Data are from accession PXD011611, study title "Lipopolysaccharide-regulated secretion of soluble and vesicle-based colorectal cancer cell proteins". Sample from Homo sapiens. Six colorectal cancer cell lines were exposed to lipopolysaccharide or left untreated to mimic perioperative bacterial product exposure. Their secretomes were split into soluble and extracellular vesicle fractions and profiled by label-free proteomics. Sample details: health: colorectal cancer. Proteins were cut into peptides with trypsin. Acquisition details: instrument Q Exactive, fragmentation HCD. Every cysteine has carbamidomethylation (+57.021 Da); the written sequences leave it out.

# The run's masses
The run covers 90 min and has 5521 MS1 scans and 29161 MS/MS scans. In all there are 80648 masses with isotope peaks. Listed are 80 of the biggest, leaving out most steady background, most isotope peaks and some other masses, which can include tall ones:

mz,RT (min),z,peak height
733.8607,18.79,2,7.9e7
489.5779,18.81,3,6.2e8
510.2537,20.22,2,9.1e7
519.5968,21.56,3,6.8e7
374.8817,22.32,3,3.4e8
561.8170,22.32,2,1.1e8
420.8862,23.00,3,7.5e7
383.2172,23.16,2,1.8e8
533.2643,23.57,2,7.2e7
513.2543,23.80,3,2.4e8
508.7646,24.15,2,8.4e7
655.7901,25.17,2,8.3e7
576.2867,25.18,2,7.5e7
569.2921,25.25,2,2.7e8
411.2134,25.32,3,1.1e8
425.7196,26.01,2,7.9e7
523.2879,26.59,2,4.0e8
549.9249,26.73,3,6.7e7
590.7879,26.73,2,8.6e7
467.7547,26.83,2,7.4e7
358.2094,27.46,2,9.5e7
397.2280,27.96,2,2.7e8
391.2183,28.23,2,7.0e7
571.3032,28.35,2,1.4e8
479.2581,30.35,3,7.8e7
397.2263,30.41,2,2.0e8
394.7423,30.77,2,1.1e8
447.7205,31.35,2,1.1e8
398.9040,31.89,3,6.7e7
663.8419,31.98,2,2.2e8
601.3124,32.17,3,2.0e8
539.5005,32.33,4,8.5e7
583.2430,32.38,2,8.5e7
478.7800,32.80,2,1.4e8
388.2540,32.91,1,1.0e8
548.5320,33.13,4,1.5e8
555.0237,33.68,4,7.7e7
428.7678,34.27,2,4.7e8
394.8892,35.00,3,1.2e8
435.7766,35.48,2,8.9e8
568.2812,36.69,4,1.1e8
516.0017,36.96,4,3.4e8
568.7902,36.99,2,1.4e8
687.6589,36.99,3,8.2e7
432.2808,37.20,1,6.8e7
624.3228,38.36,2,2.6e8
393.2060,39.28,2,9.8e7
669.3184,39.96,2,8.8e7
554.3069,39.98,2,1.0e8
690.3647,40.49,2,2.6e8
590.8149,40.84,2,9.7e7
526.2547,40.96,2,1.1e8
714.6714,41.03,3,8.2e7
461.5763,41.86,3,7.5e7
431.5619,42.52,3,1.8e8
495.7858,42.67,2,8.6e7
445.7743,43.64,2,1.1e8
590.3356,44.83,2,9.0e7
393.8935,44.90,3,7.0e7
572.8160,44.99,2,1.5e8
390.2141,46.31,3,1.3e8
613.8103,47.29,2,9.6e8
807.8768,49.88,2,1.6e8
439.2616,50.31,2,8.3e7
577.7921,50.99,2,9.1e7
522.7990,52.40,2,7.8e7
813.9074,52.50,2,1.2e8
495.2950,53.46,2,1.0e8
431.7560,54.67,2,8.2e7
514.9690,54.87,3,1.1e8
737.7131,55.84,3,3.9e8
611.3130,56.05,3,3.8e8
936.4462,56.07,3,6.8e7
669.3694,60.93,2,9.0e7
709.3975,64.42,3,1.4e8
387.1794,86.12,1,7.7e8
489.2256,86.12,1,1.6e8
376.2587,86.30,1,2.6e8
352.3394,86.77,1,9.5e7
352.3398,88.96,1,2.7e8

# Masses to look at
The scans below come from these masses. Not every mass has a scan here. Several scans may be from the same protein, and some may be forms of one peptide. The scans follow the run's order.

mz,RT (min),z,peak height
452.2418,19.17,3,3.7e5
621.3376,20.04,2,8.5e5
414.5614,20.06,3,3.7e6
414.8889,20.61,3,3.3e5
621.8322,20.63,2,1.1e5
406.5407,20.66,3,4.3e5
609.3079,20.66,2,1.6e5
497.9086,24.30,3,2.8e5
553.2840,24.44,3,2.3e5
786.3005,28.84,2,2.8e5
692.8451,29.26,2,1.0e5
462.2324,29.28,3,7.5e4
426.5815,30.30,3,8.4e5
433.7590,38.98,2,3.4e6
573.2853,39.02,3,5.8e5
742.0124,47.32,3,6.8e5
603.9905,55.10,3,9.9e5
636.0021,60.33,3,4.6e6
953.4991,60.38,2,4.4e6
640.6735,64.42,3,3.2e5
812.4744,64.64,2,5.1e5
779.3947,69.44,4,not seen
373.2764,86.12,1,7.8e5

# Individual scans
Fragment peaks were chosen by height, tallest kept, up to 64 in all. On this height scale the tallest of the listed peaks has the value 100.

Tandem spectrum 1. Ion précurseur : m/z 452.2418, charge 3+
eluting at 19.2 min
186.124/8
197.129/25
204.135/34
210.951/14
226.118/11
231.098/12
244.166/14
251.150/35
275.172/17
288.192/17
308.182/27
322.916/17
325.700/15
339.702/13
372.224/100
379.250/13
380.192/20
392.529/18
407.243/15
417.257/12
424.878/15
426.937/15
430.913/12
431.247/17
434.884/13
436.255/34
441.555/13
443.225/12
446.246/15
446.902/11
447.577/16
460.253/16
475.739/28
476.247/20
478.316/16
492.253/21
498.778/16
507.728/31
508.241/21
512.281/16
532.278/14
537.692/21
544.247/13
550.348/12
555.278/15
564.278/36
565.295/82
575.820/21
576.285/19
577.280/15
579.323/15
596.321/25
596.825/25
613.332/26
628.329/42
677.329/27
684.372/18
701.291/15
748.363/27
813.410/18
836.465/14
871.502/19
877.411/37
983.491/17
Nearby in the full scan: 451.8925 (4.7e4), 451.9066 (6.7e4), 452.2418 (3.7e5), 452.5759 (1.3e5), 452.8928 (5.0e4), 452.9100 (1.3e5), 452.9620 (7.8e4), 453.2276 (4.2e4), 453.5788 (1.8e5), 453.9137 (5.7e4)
Match: VKIHEATGM[Oxidation]PAGK
Conf.: firm
Source protein: Splicing factor 3A subunit 1 (SF3A1, Q15459)
Fragment annotation: 204.135 y2, 275.172 y3, 372.224 y4, 576.285 y6, 677.329 y7, 748.363 y8, 877.411 y9, 564.278 y11++, 628.329 y12++, 478.316 b4, 339.702 b6++, 836.465 b8, 983.491 b9, 492.253 b9++, 186.124 y2-H2O, 512.281 y6-CH4SO, 613.332 y7-CH4SO, 684.372 y8-CH4SO, 813.410 y9-CH4SO, 532.278 y11-CH4SO++, 555.278 y11-H2O++, 430.913 precursor-CH4SO+++, 446.246 precursor-H2O+++, 226.118 int(PAG), 380.192 int(IHE), 431.247 precursor-CH4SO+++ 13C

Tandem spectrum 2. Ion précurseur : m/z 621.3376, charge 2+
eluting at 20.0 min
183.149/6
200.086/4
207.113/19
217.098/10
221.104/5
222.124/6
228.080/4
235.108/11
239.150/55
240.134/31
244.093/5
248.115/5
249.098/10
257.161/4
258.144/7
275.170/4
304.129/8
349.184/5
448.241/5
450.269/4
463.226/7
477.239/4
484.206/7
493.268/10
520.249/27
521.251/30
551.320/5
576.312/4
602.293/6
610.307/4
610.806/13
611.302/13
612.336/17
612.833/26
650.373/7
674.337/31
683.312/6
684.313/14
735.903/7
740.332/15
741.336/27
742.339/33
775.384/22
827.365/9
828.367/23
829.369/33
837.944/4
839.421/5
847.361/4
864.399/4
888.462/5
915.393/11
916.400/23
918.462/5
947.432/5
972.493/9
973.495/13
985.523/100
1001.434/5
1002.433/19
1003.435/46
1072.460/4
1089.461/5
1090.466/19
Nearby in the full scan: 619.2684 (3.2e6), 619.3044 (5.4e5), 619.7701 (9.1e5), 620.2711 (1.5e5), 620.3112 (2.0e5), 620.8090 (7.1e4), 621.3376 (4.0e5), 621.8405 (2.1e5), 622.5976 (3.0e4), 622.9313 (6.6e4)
Match: QKPITPETAEK
Conf.: firm
Source protein: Cell division control protein 42 homolog (CDC42, P60953)
Fragment annotation: 448.241 y4, 674.337 y6, 775.384 y7, 888.462 y8, 985.523 y9, 493.268 y9++, 257.161 b2, 258.144 y2-H2O, 239.150 b2-H2O, 240.134 b2-NH3, 450.269 b4-NH3, 551.320 b5-NH3, 612.336 precursor-H2O++, 612.833 precursor-NH3++

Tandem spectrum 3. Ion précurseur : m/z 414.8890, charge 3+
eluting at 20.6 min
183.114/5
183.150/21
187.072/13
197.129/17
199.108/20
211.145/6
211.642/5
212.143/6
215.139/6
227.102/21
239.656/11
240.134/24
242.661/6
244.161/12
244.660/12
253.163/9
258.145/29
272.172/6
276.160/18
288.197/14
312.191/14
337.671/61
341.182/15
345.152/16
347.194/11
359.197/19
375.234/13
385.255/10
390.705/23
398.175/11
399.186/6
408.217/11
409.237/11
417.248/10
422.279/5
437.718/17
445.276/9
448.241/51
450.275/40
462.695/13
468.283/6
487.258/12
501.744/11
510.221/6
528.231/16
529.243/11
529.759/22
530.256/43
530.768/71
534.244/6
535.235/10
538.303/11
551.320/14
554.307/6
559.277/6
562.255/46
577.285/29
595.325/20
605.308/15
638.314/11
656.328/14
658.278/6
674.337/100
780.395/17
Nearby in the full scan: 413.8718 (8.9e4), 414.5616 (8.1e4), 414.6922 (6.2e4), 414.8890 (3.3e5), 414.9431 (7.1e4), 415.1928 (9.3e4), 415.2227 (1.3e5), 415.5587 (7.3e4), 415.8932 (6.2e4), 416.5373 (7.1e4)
Compared with scan 2, this peptide measures about 0.98 Da heavier. Recurring here: that scan's y4 and y6. Moved by the same mass: scan 2's b2 to 258.145.
Match: Q[Deamidated]KPITPETAEK
Conf.: good
Source protein: Cell division control protein 42 homolog (CDC42, P60953)
Fragment annotation: 276.160 y2, 347.194 y3, 448.241 y4, 577.285 y5, 674.337 y6, 337.671 y6++, 258.145 b2, 468.283 b4, 559.277 y5-H2O, 656.328 y6-H2O, 240.134 b2-H2O, 450.275 b4-H2O, 551.320 b5-H2O, 312.191 int(PIT), 399.186 int(PETA), 528.231 int(PETAE)

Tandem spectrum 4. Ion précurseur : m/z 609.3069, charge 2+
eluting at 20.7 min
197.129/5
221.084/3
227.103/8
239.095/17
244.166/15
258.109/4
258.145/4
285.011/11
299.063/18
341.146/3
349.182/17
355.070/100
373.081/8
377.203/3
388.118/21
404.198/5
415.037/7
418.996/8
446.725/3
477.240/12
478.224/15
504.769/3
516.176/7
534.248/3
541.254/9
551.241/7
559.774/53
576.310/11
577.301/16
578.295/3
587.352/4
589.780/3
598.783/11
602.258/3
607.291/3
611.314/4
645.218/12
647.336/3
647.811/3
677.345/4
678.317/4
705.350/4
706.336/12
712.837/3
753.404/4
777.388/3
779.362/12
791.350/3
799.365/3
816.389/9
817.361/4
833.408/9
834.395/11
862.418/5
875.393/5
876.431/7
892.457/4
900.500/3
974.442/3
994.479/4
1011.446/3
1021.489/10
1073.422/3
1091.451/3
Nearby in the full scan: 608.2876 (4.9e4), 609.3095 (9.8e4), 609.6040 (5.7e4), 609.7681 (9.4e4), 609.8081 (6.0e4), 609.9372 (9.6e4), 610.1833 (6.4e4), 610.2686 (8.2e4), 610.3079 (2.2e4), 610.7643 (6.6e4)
Match: VPEITHHCPK
Conf.: firm
Source protein: Cell division control protein 42 homolog (CDC42, P60953)
Fragment annotation: 244.166 y2, 404.198 y3, 541.254 y4, 678.317 y5, 779.362 y6, 892.457 y7, 446.725 y7++, 1021.489 y8, 559.774 y9++, 197.129 b2, 974.442 b8, 578.295 int(PEITH)

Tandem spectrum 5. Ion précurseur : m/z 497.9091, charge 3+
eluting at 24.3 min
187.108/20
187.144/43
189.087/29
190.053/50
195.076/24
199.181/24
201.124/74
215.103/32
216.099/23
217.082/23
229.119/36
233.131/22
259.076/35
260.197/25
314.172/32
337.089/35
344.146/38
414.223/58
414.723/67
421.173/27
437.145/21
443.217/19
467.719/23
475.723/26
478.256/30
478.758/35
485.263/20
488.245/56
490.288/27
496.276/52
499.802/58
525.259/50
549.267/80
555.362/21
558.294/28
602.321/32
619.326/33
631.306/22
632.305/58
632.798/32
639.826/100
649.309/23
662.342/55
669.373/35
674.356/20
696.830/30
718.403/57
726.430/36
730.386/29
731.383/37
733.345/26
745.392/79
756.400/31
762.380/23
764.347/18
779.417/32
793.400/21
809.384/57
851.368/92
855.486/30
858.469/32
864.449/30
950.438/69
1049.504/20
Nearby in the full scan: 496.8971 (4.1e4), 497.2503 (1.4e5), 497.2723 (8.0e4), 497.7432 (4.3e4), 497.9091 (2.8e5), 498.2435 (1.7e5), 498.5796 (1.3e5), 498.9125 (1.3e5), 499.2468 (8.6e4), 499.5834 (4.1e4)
Match: VEDVVVSDECRGK
Conf.: firm
Source protein: Glucosamine 6-phosphate N-acetyltransferase (GNPNAT1, Q96EK6)
Fragment annotation: 649.309 y5, 851.368 y7, 950.438 y8, 475.723 y8++, 1049.504 y9, 525.259 y9++, 632.305 y11++, 696.830 y12++, 229.119 b2, 344.146 b3, 443.217 b4, 187.108 y2-NH3, 631.306 y5-H2O, 201.124 a2, 314.172 int(DVV)

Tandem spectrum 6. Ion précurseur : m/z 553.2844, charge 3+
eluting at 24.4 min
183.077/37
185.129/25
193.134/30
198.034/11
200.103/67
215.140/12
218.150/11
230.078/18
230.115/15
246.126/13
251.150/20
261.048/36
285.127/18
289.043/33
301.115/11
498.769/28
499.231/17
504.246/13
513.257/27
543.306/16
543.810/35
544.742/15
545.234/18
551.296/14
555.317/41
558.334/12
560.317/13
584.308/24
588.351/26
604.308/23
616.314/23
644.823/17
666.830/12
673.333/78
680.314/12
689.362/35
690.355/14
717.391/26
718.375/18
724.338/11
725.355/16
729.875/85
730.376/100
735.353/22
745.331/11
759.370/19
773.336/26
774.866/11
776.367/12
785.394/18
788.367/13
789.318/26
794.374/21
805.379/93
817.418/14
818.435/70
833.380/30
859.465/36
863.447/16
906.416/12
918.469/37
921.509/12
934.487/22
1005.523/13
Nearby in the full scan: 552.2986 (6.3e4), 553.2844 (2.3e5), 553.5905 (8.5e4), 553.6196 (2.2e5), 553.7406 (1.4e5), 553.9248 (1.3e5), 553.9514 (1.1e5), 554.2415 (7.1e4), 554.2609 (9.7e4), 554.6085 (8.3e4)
Match: AQLGGPEAAKSDE[Methyl]TAAK
Conf.: fair
Alternatives: AQLGGPEAAKSD[Methyl]ETAAK [speculative]
These differ only in where the modification sits.
Source protein: Heat shock protein beta-1 (HSPB1, P04792)
Fragment annotation (first sequence): 218.150 y2, 735.353 y7, 863.447 y8, 934.487 y9, 1005.523 y10, 616.314 y12++, 644.823 y13++, 673.333 y14++, 729.875 y15++, 200.103 b2, 785.394 y16-NH3++, 183.077 b2-NH3, 584.308 int(PEAAKS), 730.376 y15++ 13C

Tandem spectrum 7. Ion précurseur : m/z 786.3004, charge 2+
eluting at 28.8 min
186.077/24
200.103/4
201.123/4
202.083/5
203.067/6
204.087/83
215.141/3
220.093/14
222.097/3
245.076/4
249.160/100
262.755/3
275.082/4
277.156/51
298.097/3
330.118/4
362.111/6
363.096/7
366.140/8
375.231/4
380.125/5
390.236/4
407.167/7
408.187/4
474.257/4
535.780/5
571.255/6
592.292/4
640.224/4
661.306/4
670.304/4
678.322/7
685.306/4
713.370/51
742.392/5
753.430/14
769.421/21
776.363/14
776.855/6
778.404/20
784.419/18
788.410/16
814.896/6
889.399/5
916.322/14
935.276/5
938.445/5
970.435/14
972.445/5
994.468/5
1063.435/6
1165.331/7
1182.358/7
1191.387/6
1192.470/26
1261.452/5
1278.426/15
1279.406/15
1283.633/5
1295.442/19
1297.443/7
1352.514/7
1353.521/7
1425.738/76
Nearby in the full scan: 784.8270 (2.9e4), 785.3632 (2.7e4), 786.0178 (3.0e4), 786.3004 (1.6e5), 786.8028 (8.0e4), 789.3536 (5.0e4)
Match: YILSCHCEECNS
Conf.: good
Source protein: Norrin (NDP, Q00604)
Fragment annotation: 220.093 y2, 380.125 y3, 1182.358 y9, 1295.442 y10, 277.156 b2, 390.236 b3, 1063.435 b8, 1192.470 b9, 1352.514 b10, 202.083 y2-H2O, 203.067 y2-NH3, 362.111 y3-H2O, 363.096 y3-NH3, 1165.331 y9-NH3, 1278.426 y10-NH3, 249.160 a2, 1353.521 b10 13C

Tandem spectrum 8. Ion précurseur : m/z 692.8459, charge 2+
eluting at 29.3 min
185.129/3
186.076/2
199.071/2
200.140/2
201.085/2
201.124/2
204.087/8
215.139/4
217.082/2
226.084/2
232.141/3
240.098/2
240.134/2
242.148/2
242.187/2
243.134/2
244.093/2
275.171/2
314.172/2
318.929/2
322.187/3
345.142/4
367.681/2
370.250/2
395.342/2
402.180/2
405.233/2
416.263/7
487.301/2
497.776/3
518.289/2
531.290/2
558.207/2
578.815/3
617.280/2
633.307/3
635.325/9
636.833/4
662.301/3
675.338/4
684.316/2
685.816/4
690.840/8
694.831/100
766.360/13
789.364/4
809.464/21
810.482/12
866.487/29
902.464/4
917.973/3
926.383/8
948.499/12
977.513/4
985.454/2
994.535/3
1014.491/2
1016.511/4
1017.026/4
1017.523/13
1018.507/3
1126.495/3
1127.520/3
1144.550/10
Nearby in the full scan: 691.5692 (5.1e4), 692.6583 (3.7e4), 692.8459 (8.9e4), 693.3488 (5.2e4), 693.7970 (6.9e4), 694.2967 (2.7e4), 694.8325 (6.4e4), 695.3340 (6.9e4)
Match: SSSEQGPGPAAALGR
Conf.: good
Source protein: DNL-type zinc finger protein (DNLZ, Q5SXM8)
Fragment annotation: 232.141 y2, 416.263 y4, 487.301 y5, 809.464 y9, 405.233 y9++, 866.487 y10, 497.776 y11++, 977.513 y11-NH3, 244.093 b3-H2O, 240.134 int(PAA), 242.148 int(ALG), 345.142 int(SEQ)

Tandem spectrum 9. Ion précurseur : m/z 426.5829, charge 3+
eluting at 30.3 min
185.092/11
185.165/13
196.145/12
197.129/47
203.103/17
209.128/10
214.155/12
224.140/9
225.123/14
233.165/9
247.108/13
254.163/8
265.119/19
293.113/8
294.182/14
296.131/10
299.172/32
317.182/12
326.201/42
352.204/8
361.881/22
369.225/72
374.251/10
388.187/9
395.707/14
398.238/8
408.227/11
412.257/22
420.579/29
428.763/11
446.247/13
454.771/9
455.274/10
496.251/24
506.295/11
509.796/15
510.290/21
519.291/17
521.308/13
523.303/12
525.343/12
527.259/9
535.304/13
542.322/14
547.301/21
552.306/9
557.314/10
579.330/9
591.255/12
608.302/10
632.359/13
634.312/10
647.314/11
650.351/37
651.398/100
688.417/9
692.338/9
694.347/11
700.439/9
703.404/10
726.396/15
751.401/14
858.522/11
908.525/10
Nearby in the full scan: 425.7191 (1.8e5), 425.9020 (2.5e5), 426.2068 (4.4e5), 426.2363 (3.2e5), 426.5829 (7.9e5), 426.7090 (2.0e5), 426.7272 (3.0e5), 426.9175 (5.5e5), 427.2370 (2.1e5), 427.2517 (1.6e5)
Match: QLQSGLPRPPGK
Conf.: good
Source protein: Fibroblast growth factor 3 (FGF3, P11487)
Fragment annotation: 398.238 y4, 651.398 y6, 326.201 y6++, 908.525 y9, 454.771 y9++, 446.247 y9-NH3++, 509.796 y10-H2O++, 510.290 y10-NH3++, 224.140 b2-H2O, 225.123 b2-NH3, 352.204 b3-H2O, 496.251 b5-H2O, 557.314 b11-H2O++, 214.155 a2, 420.579 precursor-H2O+++, 455.274 y9++ 13C

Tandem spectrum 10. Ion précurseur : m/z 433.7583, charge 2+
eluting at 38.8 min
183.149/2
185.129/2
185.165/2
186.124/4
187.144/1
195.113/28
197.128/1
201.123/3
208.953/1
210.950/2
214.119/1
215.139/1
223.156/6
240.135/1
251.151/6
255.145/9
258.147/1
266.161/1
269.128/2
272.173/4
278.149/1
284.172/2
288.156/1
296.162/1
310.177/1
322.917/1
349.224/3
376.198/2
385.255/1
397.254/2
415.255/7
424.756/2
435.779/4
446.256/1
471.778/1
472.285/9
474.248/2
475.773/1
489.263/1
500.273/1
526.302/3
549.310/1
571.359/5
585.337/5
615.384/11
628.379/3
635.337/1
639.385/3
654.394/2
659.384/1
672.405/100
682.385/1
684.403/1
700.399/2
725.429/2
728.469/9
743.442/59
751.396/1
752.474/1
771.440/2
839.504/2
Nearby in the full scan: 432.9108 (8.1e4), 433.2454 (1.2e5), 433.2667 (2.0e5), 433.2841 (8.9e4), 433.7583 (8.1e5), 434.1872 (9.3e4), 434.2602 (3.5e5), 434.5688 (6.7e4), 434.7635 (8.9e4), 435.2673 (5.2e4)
Match: ALPAELPR
Conf.: tentative
Source protein: Leucine-rich repeat-containing protein 10B (LRRC10B, A6NIK2), if the peptide is right
Fragment annotation: 272.173 y2, 385.255 y3, 585.337 y5, 682.385 y6, 185.129 b2, 255.145 y2-NH3, 284.172 y5-H2O++, 424.756 precursor-H2O++

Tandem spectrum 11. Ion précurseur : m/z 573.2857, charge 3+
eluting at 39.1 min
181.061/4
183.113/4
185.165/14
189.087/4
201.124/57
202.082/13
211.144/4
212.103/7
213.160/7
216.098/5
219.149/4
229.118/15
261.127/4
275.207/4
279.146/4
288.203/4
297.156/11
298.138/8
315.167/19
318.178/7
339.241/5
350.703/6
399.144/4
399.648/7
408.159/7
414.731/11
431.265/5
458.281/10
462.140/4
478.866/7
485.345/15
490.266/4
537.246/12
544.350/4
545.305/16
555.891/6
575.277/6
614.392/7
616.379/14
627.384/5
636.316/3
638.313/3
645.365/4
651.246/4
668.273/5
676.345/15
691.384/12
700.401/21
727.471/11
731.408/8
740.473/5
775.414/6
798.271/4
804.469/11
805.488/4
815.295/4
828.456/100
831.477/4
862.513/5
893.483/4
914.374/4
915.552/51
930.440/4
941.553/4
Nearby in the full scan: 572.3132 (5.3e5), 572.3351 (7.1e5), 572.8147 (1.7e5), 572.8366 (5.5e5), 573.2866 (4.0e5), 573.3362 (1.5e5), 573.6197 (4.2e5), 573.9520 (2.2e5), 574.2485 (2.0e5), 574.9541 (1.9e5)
Match: QHSNSNM[Oxidation]VIM[Oxidation]LIGNK
Conf.: good
Source protein: Ras-related protein Rab-2A (RAB2A, P61019)
Fragment annotation: 318.178 y3, 431.265 y4, 544.350 y5, 691.384 y6, 804.469 y7, 668.273 b6, 815.295 b7, 408.159 b7++, 914.374 b8, 627.384 y6-CH4SO, 740.473 y7-CH4SO, 651.246 b6-NH3, 798.271 b7-NH3, 399.648 b7-NH3++

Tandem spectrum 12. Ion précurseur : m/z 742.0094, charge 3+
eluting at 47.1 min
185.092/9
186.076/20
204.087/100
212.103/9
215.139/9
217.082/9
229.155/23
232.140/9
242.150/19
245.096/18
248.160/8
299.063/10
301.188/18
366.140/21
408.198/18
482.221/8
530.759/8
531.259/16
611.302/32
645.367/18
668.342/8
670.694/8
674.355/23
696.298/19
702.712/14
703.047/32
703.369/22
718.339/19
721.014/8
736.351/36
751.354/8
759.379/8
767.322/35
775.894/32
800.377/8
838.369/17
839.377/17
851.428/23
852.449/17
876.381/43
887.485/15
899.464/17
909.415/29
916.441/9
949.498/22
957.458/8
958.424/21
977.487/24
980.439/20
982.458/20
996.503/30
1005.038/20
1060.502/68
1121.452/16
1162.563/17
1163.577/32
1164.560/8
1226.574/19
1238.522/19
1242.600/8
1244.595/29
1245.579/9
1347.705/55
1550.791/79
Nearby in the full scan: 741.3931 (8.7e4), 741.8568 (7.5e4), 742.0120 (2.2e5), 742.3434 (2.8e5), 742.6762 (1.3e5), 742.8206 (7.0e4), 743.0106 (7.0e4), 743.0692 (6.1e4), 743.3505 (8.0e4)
Match: KEETFTPM[Oxidation]PSPYYM[Oxidation]ELTK
Conf.: good
Source protein: DNA replication complex GINS protein PSF2 (GINS2, Q9Y248)
Fragment annotation: 248.160 y2, 800.377 y6, 482.221 y7++, 1060.502 y8, 530.759 y8++, 1244.595 y10, 736.351 b6, 980.439 b8, 996.503 y8-CH4SO, 1226.574 y10-H2O, 185.092 b3-H2O++, 718.339 b6-H2O, 408.198 b7-H2O++, 916.441 b8-CH4SO

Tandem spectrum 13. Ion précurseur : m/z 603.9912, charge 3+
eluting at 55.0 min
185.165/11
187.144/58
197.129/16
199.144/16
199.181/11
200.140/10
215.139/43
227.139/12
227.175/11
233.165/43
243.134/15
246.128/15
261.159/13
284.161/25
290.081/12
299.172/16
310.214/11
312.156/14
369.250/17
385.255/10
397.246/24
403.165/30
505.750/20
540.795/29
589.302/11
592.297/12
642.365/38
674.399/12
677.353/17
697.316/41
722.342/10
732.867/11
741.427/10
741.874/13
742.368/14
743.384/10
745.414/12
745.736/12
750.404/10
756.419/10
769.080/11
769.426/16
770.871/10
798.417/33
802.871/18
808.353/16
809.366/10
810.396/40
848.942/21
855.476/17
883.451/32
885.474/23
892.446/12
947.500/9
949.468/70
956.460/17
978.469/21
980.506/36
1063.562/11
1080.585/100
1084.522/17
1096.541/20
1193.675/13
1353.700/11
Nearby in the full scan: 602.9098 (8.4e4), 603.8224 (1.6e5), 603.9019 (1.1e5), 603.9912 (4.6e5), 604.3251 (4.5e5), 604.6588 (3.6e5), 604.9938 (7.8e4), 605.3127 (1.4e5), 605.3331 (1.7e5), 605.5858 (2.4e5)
Match: ITLECLPQNVGFYKK
Conf.: firm
Source protein: Glucosamine 6-phosphate N-acetyltransferase (GNPNAT1, Q96EK6)
Fragment annotation: 642.365 y5, 741.427 y6, 855.476 y7, 1080.585 y9, 540.795 y9++, 1193.675 y10, 1353.700 y11, 677.353 y11++, 741.874 y12++, 798.417 y13++, 848.942 y14++, 215.139 b2, 1063.562 y9-NH3, 732.867 y12-H2O++, 197.129 b2-H2O, 310.214 b3-H2O, 187.144 a2, 403.165 int(LEC)

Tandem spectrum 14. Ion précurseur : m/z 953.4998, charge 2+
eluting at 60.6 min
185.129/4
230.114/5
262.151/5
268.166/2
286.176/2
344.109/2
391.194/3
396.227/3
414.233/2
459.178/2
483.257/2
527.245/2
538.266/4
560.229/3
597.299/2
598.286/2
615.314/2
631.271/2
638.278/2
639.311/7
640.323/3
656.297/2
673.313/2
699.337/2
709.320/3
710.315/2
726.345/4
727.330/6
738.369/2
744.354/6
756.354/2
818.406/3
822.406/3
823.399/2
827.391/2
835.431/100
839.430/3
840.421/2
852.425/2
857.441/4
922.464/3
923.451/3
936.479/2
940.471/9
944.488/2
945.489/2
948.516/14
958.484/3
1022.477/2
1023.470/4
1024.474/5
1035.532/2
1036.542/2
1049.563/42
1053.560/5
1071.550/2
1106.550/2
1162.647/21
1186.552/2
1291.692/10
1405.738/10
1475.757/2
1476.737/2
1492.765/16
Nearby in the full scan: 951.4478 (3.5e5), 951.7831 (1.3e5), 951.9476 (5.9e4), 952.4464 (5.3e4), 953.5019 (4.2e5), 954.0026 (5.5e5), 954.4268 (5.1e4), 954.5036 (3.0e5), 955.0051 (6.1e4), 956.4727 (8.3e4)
Match: LATQSNEITIPVTFESR
Conf.: firm
Source protein: Heat shock protein beta-1 (HSPB1, P04792)
Fragment annotation: 262.151 y2, 391.194 y3, 538.266 y4, 639.311 y5, 835.431 y7, 948.516 y8, 1049.563 y9, 1162.647 y10, 1291.692 y11, 1405.738 y12, 1492.765 y13, 185.129 b2, 286.176 b3, 414.233 b4, 615.314 b6, 744.354 b7, 857.441 b8, 958.484 b9, 818.406 y7-NH3, 268.166 b3-H2O, 396.227 b4-H2O, 483.257 b5-H2O, 597.299 b6-H2O, 598.286 b6-NH3, 726.345 b7-H2O, 727.330 b7-NH3, 839.430 b8-H2O, 940.471 b9-H2O, 1053.560 b10-H2O, 944.488 precursor-H2O++, 230.114 int(TQ)

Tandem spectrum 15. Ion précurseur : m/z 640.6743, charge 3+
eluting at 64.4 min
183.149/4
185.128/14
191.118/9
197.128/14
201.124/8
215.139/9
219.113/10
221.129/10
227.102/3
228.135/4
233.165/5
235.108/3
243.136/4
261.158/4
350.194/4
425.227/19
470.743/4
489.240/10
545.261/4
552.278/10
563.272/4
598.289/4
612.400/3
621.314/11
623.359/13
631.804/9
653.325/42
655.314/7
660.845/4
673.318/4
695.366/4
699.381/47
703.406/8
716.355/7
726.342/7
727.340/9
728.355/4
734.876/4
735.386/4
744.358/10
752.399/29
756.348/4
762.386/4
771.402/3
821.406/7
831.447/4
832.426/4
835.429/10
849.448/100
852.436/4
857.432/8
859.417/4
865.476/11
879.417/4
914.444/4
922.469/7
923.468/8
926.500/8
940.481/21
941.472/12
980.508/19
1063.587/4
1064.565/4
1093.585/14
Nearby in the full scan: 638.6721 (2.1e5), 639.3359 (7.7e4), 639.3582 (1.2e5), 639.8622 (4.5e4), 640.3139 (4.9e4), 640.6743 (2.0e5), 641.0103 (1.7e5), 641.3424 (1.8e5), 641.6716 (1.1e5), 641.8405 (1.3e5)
Match: LATQSNEITIPVTFE[Methyl]SR
Conf.: speculative
Source protein: Heat shock protein beta-1 (HSPB1, P04792), if the peptide is right
Fragment annotation: 552.278 y4, 653.325 y5, 752.399 y6, 849.448 y7, 425.227 y7++, 1063.587 y9, 185.128 b2, 744.358 b7, 857.432 b8, 832.426 y7-NH3, 598.289 b6-NH3, 726.342 b7-H2O, 940.481 b9-H2O, 716.355 a7, 197.128 int(PV), 201.124 int(VT), 215.139 int(IT), 243.136 int(EI)

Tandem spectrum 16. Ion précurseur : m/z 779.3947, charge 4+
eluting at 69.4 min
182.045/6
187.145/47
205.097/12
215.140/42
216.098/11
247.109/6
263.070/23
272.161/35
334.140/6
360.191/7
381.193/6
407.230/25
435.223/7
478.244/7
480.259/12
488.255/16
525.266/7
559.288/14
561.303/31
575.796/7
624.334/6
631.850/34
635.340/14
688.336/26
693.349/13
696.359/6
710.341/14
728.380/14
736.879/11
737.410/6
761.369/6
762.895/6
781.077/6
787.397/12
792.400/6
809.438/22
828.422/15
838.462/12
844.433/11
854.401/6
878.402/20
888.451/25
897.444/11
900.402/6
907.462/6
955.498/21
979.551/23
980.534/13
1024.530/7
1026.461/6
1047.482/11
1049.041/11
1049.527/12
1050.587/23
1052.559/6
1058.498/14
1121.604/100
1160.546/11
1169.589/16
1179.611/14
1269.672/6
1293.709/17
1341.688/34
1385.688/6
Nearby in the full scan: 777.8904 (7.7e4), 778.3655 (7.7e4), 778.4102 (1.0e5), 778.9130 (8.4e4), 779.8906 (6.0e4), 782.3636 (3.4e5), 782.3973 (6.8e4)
Match: YTLPPGVDPTQVSSSLSPEGTLTVEAPM[Oxidation]PK
Conf.: good
Source protein: Heat shock protein beta-1 (HSPB1, P04792)
Fragment annotation: 488.255 y4, 559.288 y5, 688.336 y6, 787.397 y7, 888.451 y8, 1385.688 y13, 693.349 y13++, 736.879 y14++, 1169.589 b11, 624.334 y6-CH4SO, 828.422 y16-NH3++, 247.109 b2-H2O, 360.191 b3-H2O
Probably co-isolated: DM[Oxidation]LEAGILDTYLGK [z=2] - 263.070 b2, 696.359 y6, 809.438 y7, 979.551 y9, 1050.587 y10

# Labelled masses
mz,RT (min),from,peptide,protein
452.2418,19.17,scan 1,VKIHEATGM[Oxidation]PAGK,SF3A1
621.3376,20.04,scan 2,QKPITPETAEK,CDC42
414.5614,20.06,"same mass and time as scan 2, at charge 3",QKPITPETAEK,CDC42
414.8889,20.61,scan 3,Q[Deamidated]KPITPETAEK,CDC42
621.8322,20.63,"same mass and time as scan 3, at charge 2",Q[Deamidated]KPITPETAEK,CDC42
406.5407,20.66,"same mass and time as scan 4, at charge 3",VPEITHHCPK,CDC42
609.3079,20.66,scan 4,VPEITHHCPK,CDC42
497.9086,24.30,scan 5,VEDVVVSDECRGK,GNPNAT1
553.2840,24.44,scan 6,AQLGGPEAAKSDE[Methyl]TAAK (site uncertain),HSPB1
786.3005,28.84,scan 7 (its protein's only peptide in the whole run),YILSCHCEECNS,NDP (rests on one peptide)
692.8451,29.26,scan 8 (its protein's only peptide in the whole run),SSSEQGPGPAAALGR,DNLZ (rests on one peptide)
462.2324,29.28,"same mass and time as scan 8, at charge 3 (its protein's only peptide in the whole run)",SSSEQGPGPAAALGR,DNLZ (rests on one peptide)
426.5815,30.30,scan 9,QLQSGLPRPPGK,FGF3
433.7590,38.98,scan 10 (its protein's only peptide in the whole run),ALPAELPR (only a guess),"LRRC10B, if the peptide is right (rests on one peptide)"
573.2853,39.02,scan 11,QHSNSNM[Oxidation]VIM[Oxidation]LIGNK,RAB2A
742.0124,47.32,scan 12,KEETFTPM[Oxidation]PSPYYM[Oxidation]ELTK,GINS2
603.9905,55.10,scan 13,ITLECLPQNVGFYKK,GNPNAT1
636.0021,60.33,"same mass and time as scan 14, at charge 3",LATQSNEITIPVTFESR,HSPB1
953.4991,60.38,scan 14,LATQSNEITIPVTFESR,HSPB1
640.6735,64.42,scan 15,LATQSNEITIPVTFE[Methyl]SR (only a guess),"HSPB1, if the peptide is right"
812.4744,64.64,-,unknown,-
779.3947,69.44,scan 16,YTLPPGVDPTQVSSSLSPEGTLTVEAPM[Oxidation]PK,HSPB1
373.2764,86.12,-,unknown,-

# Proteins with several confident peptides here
- Scans 2, 3 and 4: 2 peptides of Cell division control protein 42 homolog (CDC42, P60953). These scans cover residues 98-107 and 134-144 of its 191 residues.
- Scans 5 and 13: 2 peptides of Glucosamine 6-phosphate N-acetyltransferase (GNPNAT1, Q96EK6). These scans cover residues 119-131 and 153-167 of its 184 residues.
- Scans 6, 14 and 16: 3 peptides of Heat shock protein beta-1 (HSPB1, P04792). These scans cover residues 142-205 of its 205 residues. Scan 15 may belong here too.